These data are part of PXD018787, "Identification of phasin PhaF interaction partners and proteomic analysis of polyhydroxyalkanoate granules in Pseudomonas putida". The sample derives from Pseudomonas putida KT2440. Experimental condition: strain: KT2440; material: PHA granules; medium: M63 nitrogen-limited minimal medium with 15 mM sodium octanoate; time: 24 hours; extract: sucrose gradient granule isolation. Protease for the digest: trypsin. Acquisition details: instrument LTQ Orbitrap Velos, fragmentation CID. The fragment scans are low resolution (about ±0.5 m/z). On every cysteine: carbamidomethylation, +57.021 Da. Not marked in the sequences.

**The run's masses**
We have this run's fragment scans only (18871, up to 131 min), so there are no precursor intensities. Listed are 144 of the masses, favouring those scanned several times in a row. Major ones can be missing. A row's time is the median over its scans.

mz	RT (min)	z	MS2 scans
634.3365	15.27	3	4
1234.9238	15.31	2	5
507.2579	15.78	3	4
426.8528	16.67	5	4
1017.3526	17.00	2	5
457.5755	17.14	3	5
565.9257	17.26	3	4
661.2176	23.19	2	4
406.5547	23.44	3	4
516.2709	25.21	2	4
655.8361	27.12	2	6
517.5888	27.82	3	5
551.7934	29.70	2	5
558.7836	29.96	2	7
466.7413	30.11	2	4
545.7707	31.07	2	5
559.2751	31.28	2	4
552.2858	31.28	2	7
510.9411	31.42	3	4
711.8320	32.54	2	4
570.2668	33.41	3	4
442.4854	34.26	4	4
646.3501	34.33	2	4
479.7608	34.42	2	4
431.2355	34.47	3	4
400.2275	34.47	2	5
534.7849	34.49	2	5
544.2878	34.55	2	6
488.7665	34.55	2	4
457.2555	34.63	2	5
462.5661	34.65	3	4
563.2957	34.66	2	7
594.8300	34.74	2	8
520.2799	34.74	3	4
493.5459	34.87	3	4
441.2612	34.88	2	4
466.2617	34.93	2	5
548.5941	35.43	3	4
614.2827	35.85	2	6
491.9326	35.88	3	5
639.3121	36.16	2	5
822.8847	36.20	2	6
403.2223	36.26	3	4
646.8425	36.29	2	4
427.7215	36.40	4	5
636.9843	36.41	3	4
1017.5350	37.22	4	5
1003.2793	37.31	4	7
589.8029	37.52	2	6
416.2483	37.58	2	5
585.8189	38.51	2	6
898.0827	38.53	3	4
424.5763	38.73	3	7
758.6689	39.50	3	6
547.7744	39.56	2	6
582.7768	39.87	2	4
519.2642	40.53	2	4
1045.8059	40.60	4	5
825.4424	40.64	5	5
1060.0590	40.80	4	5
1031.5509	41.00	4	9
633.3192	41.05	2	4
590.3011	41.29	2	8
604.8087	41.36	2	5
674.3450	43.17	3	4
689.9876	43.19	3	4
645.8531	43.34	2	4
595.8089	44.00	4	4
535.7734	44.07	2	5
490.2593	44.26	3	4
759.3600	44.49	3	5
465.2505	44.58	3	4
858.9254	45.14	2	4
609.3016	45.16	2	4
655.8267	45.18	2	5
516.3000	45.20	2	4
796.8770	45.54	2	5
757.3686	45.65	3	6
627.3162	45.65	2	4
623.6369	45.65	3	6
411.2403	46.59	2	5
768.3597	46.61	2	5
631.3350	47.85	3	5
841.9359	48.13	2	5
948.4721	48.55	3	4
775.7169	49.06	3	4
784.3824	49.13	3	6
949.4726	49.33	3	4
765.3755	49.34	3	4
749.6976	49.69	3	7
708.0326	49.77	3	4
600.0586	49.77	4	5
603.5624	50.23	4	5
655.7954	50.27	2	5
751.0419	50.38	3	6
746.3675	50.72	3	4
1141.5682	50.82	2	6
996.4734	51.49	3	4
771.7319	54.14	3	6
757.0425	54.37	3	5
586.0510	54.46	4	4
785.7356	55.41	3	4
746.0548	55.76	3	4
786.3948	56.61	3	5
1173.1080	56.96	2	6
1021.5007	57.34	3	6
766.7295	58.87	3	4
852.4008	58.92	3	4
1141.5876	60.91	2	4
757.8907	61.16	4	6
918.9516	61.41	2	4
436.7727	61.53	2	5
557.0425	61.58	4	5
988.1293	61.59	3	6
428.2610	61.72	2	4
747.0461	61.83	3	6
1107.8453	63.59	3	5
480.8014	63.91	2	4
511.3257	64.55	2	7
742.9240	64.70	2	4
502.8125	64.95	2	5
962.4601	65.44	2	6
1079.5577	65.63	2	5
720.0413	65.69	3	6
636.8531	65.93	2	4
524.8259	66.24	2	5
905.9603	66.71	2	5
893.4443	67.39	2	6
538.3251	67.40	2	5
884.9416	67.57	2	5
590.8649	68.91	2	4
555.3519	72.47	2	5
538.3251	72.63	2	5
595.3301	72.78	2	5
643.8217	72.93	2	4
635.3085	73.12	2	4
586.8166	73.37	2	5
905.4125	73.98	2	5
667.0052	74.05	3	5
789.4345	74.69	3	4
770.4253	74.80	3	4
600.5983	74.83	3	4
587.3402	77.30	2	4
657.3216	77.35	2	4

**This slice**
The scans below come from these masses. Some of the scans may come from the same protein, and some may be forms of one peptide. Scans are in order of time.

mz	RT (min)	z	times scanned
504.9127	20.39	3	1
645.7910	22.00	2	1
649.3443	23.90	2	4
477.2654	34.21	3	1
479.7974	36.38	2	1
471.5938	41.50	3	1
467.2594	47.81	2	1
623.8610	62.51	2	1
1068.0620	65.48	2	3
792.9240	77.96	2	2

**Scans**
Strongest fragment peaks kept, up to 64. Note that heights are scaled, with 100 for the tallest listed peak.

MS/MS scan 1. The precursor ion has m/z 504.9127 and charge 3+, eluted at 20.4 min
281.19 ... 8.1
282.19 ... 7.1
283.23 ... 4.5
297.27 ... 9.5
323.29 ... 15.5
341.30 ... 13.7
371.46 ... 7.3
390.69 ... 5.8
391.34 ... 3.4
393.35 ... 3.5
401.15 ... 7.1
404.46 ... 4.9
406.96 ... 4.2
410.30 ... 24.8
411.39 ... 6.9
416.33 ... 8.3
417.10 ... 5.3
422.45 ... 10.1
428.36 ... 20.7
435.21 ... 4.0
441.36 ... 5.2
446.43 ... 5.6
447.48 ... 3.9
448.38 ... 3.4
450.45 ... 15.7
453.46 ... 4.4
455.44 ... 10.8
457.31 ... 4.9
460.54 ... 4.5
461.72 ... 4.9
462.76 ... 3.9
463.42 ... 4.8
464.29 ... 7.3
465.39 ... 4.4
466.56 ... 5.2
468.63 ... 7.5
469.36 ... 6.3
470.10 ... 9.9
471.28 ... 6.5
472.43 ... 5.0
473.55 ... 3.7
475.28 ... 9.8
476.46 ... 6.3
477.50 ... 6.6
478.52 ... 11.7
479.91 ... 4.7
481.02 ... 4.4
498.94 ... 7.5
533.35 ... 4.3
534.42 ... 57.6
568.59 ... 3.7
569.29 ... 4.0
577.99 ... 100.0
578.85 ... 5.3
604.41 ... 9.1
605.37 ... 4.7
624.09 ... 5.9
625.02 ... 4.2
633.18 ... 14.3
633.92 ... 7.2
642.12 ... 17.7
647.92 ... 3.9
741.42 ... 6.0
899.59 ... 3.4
Peptide matches:
- ETQSAPSAHAEGTVK (0.99)
From: Probable exported copper efflux protein (cusF, Q88BZ5)
Identified fragments: [(533.35, "y5"), (604.41, "y6"), (741.42, "y7"), (899.59, "y9"), (450.45, "y9++"), (534.42, "y11++"), (577.99, "y12++"), (642.12, "y13++"), (455.44, "b9++"), (428.36, "y13+++ or b4-H2O"), (605.37, "y6 iso1")]

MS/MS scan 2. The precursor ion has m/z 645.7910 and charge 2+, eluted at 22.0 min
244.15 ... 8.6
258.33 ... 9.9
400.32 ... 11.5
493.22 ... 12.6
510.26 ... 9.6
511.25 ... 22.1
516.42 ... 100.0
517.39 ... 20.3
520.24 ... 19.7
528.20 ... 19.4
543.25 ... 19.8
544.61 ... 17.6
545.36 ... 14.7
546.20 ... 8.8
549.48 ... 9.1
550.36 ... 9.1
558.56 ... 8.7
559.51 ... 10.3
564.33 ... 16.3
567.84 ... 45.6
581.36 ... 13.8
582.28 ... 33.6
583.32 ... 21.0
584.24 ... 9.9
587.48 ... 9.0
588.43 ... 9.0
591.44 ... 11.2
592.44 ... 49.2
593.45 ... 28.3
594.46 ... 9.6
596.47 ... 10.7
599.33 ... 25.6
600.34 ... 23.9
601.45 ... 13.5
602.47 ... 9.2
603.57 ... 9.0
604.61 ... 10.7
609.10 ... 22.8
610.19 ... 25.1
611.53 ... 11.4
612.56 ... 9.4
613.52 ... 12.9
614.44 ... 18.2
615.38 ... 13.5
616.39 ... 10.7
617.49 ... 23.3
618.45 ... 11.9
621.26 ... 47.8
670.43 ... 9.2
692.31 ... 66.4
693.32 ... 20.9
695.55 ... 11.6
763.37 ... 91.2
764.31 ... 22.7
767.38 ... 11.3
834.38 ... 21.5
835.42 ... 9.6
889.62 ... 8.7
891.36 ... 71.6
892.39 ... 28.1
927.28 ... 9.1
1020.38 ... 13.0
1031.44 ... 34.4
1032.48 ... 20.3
Peptide matches:
- GVNEGAAATDEEK (0.99)
From: Periplasmic chaperone PpiD (PP_2304, Q88KI6)
Identified fragments: [(520.24, "y4"), (621.26, "y5"), (692.31, "y6"), (763.37, "y7"), (834.38, "y8"), (891.36, "y9"), (1020.38, "y10"), (567.84, "y11++"), (617.49, "y12++"), (400.32, "b4"), (528.20, "b6"), (599.33, "b7"), (670.43, "b8"), (510.26, "b6-H2O"), (511.25, "b6-NH3"), (581.36, "b7-H2O"), (582.28, "b7-NH3"), (693.32, "y6 iso1"), (764.31, "y7 iso1"), (835.42, "y8 iso1"), (892.39, "y9 iso1")]

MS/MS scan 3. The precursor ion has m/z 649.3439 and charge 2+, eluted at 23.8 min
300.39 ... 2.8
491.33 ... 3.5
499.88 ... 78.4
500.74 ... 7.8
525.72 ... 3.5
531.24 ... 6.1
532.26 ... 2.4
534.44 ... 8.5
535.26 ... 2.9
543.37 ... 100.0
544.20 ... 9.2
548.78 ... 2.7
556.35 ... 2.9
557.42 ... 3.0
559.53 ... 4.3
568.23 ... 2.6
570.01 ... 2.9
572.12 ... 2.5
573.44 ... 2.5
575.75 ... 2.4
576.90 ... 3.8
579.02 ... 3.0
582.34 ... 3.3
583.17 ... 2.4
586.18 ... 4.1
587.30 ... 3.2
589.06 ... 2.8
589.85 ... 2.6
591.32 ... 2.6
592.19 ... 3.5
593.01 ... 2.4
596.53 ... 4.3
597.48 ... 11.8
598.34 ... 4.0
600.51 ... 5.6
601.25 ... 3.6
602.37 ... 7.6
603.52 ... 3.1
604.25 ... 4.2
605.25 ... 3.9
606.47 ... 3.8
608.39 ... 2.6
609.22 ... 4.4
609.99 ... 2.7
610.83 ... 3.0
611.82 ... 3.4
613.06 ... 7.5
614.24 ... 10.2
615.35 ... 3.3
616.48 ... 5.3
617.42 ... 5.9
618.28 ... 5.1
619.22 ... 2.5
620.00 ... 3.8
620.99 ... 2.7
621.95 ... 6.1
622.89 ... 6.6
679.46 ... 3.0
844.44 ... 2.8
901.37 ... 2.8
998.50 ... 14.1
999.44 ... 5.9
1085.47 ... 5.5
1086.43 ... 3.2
Peptide matches:
- LVSPGNQAGAGQAK (0.99)
From: Motility protein fimV (fimV, Q88LE1)
Identified fragments: [(531.24, "y6"), (602.37, "y7"), (844.44, "y9"), (901.37, "y10"), (998.50, "y11"), (499.88, "y11++"), (1085.47, "y12"), (543.37, "y12++"), (568.23, "b6"), (534.44, "y12-H2O++"), (532.26, "y6 iso1"), (603.52, "y7 iso1"), (999.44, "y11 iso1"), (1086.43, "y12 iso1")]

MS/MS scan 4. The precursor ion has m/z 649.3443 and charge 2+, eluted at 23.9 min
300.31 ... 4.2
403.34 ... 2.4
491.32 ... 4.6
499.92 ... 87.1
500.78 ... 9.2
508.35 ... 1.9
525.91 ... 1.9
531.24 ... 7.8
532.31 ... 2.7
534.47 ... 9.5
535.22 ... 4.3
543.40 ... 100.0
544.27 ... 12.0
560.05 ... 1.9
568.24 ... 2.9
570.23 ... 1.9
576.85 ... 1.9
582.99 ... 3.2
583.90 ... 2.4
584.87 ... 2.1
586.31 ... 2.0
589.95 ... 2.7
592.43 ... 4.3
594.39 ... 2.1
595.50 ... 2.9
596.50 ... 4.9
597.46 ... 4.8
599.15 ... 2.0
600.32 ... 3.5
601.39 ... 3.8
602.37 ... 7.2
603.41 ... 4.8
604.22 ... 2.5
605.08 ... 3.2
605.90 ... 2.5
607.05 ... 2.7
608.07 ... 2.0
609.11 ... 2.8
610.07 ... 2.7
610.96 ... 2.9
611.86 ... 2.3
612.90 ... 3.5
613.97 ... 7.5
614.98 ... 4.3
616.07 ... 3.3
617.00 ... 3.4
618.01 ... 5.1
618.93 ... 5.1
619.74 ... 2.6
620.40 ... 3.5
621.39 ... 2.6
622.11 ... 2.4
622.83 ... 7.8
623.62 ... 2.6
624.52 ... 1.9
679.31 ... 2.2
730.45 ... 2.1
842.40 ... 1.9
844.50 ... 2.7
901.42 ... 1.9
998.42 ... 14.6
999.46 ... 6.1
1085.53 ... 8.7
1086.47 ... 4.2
The same precursor as scan 3 and at about the same time. Recurring here: that scan's b6, y6, y7, y9, y11, y11++, y12 and y12++.
Peptide matches:
- LVSPGNQAGAGQAK (0.99)
From: Motility protein fimV (fimV, Q88LE1)
Identified fragments: [(403.34, "y4"), (531.24, "y6"), (602.37, "y7"), (730.45, "y8"), (844.50, "y9"), (998.42, "y11"), (499.92, "y11++"), (1085.53, "y12"), (543.40, "y12++"), (300.31, "b3"), (568.24, "b6"), (534.47, "y12-H2O++"), (679.31, "b7-NH3"), (532.31, "y6 iso1"), (999.46, "y11 iso1"), (1086.47, "y12 iso1")]

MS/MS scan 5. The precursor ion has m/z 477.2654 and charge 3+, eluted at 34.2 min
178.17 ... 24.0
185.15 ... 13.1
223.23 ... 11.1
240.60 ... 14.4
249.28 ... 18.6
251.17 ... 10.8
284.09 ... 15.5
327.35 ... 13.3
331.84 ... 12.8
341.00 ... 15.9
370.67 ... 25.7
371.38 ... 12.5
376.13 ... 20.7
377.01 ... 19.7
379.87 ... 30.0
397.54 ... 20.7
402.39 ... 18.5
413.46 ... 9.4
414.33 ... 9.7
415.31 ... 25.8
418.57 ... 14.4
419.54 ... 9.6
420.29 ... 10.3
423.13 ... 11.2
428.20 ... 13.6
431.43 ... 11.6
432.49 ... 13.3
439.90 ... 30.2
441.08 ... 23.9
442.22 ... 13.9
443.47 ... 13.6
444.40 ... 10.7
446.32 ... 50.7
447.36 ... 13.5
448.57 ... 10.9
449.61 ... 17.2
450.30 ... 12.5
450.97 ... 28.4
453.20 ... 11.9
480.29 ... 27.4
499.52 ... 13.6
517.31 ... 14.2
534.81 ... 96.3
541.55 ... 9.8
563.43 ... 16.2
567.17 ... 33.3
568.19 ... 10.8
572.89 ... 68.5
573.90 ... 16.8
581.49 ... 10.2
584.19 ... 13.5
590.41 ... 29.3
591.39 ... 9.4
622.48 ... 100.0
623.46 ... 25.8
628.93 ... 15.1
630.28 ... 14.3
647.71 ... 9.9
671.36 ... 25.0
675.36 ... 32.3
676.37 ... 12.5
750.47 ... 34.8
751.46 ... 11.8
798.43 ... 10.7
Peptide matches:
- HILVATDLSPHAR (0.85)
From: Universal stress protein family (PP_2648, Q88JK1)
Identified fragments: [(480.29, "y4"), (567.17, "y5"), (341.00, "y6++"), (590.41, "y11++"), (251.17, "b2"), (750.47, "b7"), (432.49, "b8++"), (568.19, "y5 iso1"), (751.46, "b7 iso1")]

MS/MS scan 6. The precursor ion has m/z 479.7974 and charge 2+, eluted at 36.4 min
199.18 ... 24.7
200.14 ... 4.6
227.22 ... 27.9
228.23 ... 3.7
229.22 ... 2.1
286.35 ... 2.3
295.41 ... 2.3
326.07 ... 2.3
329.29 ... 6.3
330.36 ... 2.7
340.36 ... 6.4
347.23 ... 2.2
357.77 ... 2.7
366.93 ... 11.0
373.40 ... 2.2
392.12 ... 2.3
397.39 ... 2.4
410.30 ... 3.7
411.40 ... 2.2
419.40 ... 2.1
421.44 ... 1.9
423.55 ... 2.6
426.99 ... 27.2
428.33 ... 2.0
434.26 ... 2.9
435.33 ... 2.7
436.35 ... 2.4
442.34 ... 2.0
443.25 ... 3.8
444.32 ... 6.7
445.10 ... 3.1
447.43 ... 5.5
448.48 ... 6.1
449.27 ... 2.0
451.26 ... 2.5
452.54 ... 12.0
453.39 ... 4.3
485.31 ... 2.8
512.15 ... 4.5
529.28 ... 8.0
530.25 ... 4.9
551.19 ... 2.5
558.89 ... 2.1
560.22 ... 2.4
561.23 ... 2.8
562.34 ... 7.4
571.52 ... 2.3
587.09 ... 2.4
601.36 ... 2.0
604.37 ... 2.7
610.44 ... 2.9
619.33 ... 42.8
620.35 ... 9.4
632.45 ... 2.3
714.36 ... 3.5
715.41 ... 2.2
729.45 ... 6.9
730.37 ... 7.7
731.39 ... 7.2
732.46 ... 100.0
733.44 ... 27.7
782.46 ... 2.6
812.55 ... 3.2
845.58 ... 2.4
Peptide matches:
- LLLGSTVQK (0.80)
From: Universal stress protein family (PP_2648, Q88JK1), if the peptide is right
Identified fragments: [(562.34, "y5"), (619.33, "y6"), (732.46, "y7"), (366.93, "y7++"), (845.58, "y8"), (227.22, "b2"), (340.36, "b3"), (397.39, "b4"), (812.55, "b8"), (601.36, "y6-H2O"), (199.18, "a2"), (620.35, "y6 iso1"), (733.44, "y7 iso1")]

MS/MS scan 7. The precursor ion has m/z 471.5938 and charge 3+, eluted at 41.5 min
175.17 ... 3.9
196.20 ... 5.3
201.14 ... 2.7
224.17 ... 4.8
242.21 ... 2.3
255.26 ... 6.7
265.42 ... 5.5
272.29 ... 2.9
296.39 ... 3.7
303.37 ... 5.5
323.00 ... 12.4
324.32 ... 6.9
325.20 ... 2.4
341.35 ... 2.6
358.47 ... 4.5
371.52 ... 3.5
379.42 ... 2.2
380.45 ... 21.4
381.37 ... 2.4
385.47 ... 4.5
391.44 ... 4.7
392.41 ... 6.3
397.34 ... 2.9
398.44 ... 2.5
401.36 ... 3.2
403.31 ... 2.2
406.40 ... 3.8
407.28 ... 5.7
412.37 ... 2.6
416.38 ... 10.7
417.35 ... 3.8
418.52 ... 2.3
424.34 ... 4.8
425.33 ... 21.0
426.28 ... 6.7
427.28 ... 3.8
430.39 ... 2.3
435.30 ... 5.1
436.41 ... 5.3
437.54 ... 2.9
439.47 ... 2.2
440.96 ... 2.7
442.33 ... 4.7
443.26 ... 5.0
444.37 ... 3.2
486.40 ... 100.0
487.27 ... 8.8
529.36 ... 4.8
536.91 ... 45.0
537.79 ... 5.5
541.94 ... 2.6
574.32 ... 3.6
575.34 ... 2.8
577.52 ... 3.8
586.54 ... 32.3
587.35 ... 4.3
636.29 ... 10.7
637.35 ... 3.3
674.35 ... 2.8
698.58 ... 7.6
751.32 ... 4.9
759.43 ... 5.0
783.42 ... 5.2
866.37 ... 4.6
Peptide matches:
- QLVTPDDDLLKR (0.99)
From: Universal stress protein family (PP_2648, Q88JK1)
Identified fragments: [(175.17, "y1"), (303.37, "y2"), (416.38, "y3"), (529.36, "y4"), (323.00, "y5++"), (759.43, "y6"), (380.45, "y6++"), (486.40, "y8++"), (536.91, "y9++"), (586.54, "y10++"), (242.21, "b2"), (341.35, "b3"), (442.33, "b4"), (425.33, "b4-NH3"), (636.29, "b6-H2O"), (417.35, "y3 iso1"), (426.28, "b4-NH3 iso1"), (637.35, "b6-H2O iso1")]

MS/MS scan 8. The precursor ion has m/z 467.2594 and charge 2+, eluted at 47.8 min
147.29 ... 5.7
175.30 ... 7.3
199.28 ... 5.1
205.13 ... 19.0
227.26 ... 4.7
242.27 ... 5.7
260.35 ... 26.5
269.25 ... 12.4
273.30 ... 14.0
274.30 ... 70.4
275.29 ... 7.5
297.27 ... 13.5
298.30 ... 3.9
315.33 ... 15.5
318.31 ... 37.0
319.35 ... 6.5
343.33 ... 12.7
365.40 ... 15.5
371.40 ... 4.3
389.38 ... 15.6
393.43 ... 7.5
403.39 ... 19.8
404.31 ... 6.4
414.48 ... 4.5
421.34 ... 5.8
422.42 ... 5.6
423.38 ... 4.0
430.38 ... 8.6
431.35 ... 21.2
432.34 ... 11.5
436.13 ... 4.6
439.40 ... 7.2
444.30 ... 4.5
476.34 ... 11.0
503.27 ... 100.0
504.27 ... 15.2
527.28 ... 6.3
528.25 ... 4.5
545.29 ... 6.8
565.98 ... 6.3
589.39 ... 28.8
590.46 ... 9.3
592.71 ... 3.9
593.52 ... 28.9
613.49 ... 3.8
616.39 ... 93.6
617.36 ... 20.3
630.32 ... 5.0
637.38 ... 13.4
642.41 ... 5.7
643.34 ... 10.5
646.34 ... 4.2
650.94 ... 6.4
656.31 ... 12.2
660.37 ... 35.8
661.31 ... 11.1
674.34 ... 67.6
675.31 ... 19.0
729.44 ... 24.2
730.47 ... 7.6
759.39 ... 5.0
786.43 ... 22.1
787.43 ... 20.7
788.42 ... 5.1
Peptide matches:
- FGLLNDVR (0.99)
From: lipopolysaccharide heptosyltransferase II (waaF, Q88QZ3)
Identified fragments: [(175.30, "y1"), (274.30, "y2"), (389.38, "y3"), (503.27, "y4"), (616.39, "y5"), (729.44, "y6"), (365.40, "y6++"), (786.43, "y7"), (205.13, "b2"), (318.31, "b3"), (431.35, "b4"), (545.29, "b5"), (660.37, "b6"), (759.39, "b7"), (527.28, "b5-H2O"), (642.41, "b6-H2O"), (643.34, "b6-NH3"), (504.27, "y4 iso1"), (617.36, "y5 iso1"), (661.31, "b6 iso1"), (730.47, "y6 iso1")]

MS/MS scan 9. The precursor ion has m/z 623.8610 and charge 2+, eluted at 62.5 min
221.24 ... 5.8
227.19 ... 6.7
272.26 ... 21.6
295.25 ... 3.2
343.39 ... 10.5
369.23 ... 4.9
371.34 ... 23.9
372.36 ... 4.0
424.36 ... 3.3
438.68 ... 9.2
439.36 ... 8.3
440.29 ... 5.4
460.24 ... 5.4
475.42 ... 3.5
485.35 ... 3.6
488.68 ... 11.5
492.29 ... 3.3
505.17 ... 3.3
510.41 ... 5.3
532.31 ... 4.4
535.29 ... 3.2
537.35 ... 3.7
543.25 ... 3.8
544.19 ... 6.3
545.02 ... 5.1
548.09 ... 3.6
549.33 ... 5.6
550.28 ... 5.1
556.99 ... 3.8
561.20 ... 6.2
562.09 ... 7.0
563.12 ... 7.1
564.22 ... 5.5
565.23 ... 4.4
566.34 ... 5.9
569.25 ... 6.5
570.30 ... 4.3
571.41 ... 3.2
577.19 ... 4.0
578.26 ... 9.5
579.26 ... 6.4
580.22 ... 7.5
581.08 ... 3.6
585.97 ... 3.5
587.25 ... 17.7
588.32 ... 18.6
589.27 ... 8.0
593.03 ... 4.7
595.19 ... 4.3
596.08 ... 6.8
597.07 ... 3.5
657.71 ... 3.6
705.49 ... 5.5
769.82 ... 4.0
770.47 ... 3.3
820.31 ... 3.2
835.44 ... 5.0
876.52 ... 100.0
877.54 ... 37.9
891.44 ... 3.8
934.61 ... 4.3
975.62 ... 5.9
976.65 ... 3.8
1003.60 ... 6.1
Peptide matches:
- SALVPFFAGIPK (0.98)
From: lipopolysaccharide heptosyltransferase II (waaF, Q88QZ3)
Identified fragments: [(485.35, "y5"), (876.52, "y8"), (438.68, "y8++"), (488.68, "y9++"), (272.26, "b3"), (371.34, "b4"), (1003.60, "b10"), (227.19, "y2-NH3"), (343.39, "a4"), (372.36, "b4 iso1"), (877.54, "y8 iso1")]

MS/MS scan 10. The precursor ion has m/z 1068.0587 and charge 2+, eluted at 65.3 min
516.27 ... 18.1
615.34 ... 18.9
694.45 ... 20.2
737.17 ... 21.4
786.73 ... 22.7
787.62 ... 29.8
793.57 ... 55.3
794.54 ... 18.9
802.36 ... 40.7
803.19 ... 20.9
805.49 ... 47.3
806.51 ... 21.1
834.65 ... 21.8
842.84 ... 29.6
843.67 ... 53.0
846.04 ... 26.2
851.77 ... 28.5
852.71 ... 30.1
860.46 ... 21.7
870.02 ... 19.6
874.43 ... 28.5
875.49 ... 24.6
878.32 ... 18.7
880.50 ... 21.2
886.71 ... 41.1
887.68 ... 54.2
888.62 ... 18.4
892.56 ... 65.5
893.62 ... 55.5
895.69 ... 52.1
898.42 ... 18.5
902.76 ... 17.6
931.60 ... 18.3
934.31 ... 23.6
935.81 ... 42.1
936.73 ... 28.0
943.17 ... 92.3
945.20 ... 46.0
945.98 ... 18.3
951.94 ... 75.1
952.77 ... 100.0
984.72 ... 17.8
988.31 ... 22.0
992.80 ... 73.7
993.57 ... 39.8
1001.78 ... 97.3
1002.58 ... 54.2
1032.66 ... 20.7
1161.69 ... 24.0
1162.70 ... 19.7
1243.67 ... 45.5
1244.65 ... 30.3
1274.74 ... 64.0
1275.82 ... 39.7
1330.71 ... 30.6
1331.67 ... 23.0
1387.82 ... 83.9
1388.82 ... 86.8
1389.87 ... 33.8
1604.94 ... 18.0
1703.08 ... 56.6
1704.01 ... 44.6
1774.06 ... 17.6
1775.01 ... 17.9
Peptide matches:
- VIAALHSLSGPDLIDTVAEVD (0.99)
From: lipopolysaccharide heptosyltransferase II (waaF, Q88QZ3)
Identified fragments: [(1243.67, "y12"), (1330.71, "y13"), (834.65, "y16++"), (805.49, "b8"), (892.56, "b9"), (1161.69, "b12"), (1274.74, "b13"), (1387.82, "b14"), (694.45, "b14++"), (1703.08, "b17"), (1774.06, "b18"), (887.68, "b18++"), (1001.78, "b20++"), (615.34, "y6-H2O"), (787.62, "b8-H2O"), (874.43, "b9-H2O"), (931.60, "b10-H2O"), (806.51, "b8 iso1"), (1162.70, "b12 iso1"), (1244.65, "y12 iso1"), (1275.82, "b13 iso1"), (1331.67, "y13 iso1"), (1388.82, "b14 iso1"), (1704.01, "b17 iso1"), (1775.01, "b18 iso1")]

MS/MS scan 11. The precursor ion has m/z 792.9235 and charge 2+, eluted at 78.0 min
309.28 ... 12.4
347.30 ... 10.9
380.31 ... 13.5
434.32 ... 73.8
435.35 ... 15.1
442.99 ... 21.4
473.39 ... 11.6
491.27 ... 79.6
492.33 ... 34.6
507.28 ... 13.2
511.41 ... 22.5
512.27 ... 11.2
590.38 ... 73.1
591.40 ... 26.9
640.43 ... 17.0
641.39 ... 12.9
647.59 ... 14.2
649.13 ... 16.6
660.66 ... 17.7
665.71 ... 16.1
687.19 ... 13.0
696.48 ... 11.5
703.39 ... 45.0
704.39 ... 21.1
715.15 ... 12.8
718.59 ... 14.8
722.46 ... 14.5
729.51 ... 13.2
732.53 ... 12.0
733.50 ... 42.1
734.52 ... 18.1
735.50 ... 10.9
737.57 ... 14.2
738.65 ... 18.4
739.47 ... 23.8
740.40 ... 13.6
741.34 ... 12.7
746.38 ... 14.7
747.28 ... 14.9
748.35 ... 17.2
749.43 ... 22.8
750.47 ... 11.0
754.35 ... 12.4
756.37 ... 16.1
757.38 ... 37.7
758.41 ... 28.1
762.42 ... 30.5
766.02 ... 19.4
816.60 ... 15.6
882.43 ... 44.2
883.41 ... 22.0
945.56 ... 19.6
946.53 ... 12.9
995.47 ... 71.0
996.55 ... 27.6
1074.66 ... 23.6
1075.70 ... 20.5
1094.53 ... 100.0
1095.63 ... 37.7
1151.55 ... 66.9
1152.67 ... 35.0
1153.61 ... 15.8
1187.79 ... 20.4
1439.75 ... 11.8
Peptide matches:
- [Gln->pyro-Glu]-QGASALEELLVGSVTK (0.99)
From: Universal stress protein family (PP_2648, Q88JK1)
Identified fragments: [(347.30, "y3"), (434.32, "y4"), (491.27, "y5"), (590.38, "y6"), (703.39, "y7"), (816.60, "y8"), (945.56, "y9"), (473.39, "y9++"), (1074.66, "y10"), (1187.79, "y11"), (737.57, "y15++"), (640.43, "b7"), (882.43, "b9"), (995.47, "b10"), (1094.53, "b11"), (1151.55, "b12"), (435.35, "y4 iso1"), (492.33, "y5 iso1"), (591.40, "y6 iso1"), (704.39, "y7 iso1"), (883.41, "b9 iso1"), (946.53, "y9 iso1"), (996.55, "b10 iso1"), (1075.70, "y10 iso1"), (1095.63, "b11 iso1"), (1152.67, "b12 iso1")]

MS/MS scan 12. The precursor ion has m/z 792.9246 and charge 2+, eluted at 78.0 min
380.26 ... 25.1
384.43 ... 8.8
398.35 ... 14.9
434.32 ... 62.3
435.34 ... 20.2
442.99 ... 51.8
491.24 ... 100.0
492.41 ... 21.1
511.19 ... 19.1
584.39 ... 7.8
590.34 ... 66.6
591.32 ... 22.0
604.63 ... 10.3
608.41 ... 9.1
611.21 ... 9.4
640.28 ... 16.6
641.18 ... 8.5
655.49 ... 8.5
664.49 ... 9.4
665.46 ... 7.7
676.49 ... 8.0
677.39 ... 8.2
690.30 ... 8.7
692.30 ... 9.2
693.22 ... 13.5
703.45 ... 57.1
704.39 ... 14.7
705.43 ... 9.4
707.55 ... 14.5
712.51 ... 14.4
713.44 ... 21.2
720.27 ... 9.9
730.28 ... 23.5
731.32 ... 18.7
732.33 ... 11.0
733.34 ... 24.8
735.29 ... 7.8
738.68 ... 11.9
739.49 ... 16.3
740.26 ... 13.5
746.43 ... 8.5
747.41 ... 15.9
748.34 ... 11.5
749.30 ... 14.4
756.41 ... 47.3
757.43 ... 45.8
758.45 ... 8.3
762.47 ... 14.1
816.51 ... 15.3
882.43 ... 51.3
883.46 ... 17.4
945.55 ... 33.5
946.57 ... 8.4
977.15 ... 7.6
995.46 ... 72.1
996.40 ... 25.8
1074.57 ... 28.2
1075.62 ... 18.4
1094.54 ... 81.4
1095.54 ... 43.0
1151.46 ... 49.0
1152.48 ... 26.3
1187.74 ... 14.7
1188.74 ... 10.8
Same precursor as scan 11 and at about the same time. The peaks in common include scan 11's y4, y5, y6, y7, y8, y9, y10 and y11.
Peptide matches:
- [Gln->pyro-Glu]-QGASALEELLVGSVTK (0.99)
From: Universal stress protein family (PP_2648, Q88JK1)
Identified fragments: [(434.32, "y4"), (491.24, "y5"), (590.34, "y6"), (703.45, "y7"), (816.51, "y8"), (945.55, "y9"), (1074.57, "y10"), (1187.74, "y11"), (511.19, "b6"), (640.28, "b7"), (882.43, "b9"), (995.46, "b10"), (1094.54, "b11"), (1151.46, "b12"), (435.34, "y4 iso1"), (492.41, "y5 iso1"), (591.32, "y6 iso1"), (641.18, "b7 iso1"), (704.39, "y7 iso1"), (883.46, "b9 iso1"), (946.57, "y9 iso1"), (996.40, "b10 iso1"), (1075.62, "y10 iso1"), (1095.54, "b11 iso1"), (1152.48, "b12 iso1"), (1188.74, "y11 iso1")]

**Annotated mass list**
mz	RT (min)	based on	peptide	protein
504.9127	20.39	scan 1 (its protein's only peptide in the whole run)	ETQSAPSAHAEGTVK	cusF (rests on one peptide)
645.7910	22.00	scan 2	GVNEGAAATDEEK	Periplasmic chaperone PpiD (Q88KI6)
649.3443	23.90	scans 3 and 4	LVSPGNQAGAGQAK	fimV
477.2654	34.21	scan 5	HILVATDLSPHAR	Universal stress protein family (Q88JK1)
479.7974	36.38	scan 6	LLLGSTVQK (uncertain)	Universal stress protein family (Q88JK1), if the peptide is right
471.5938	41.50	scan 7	QLVTPDDDLLKR	Universal stress protein family (Q88JK1)
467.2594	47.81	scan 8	FGLLNDVR	waaF
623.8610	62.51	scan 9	SALVPFFAGIPK	waaF
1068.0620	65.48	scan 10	VIAALHSLSGPDLIDTVAEVD	waaF
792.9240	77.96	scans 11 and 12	[Gln->pyro-Glu]-QGASALEELLVGSVTK	Universal stress protein family (Q88JK1)

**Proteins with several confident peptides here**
- Scans 5, 7, 11 and 12: 3 peptides of Universal stress protein family (PP_2648, Q88JK1). These scans cover residues 24-36, 69-80 and 280-295 of its 309 residues. Scan 6 may belong here too.
- Scans 8, 9 and 10: 3 peptides of lipopolysaccharide heptosyltransferase II (waaF, Q88QZ3). These scans cover residues 92-103, 113-120 and 329-349 of its 349 residues.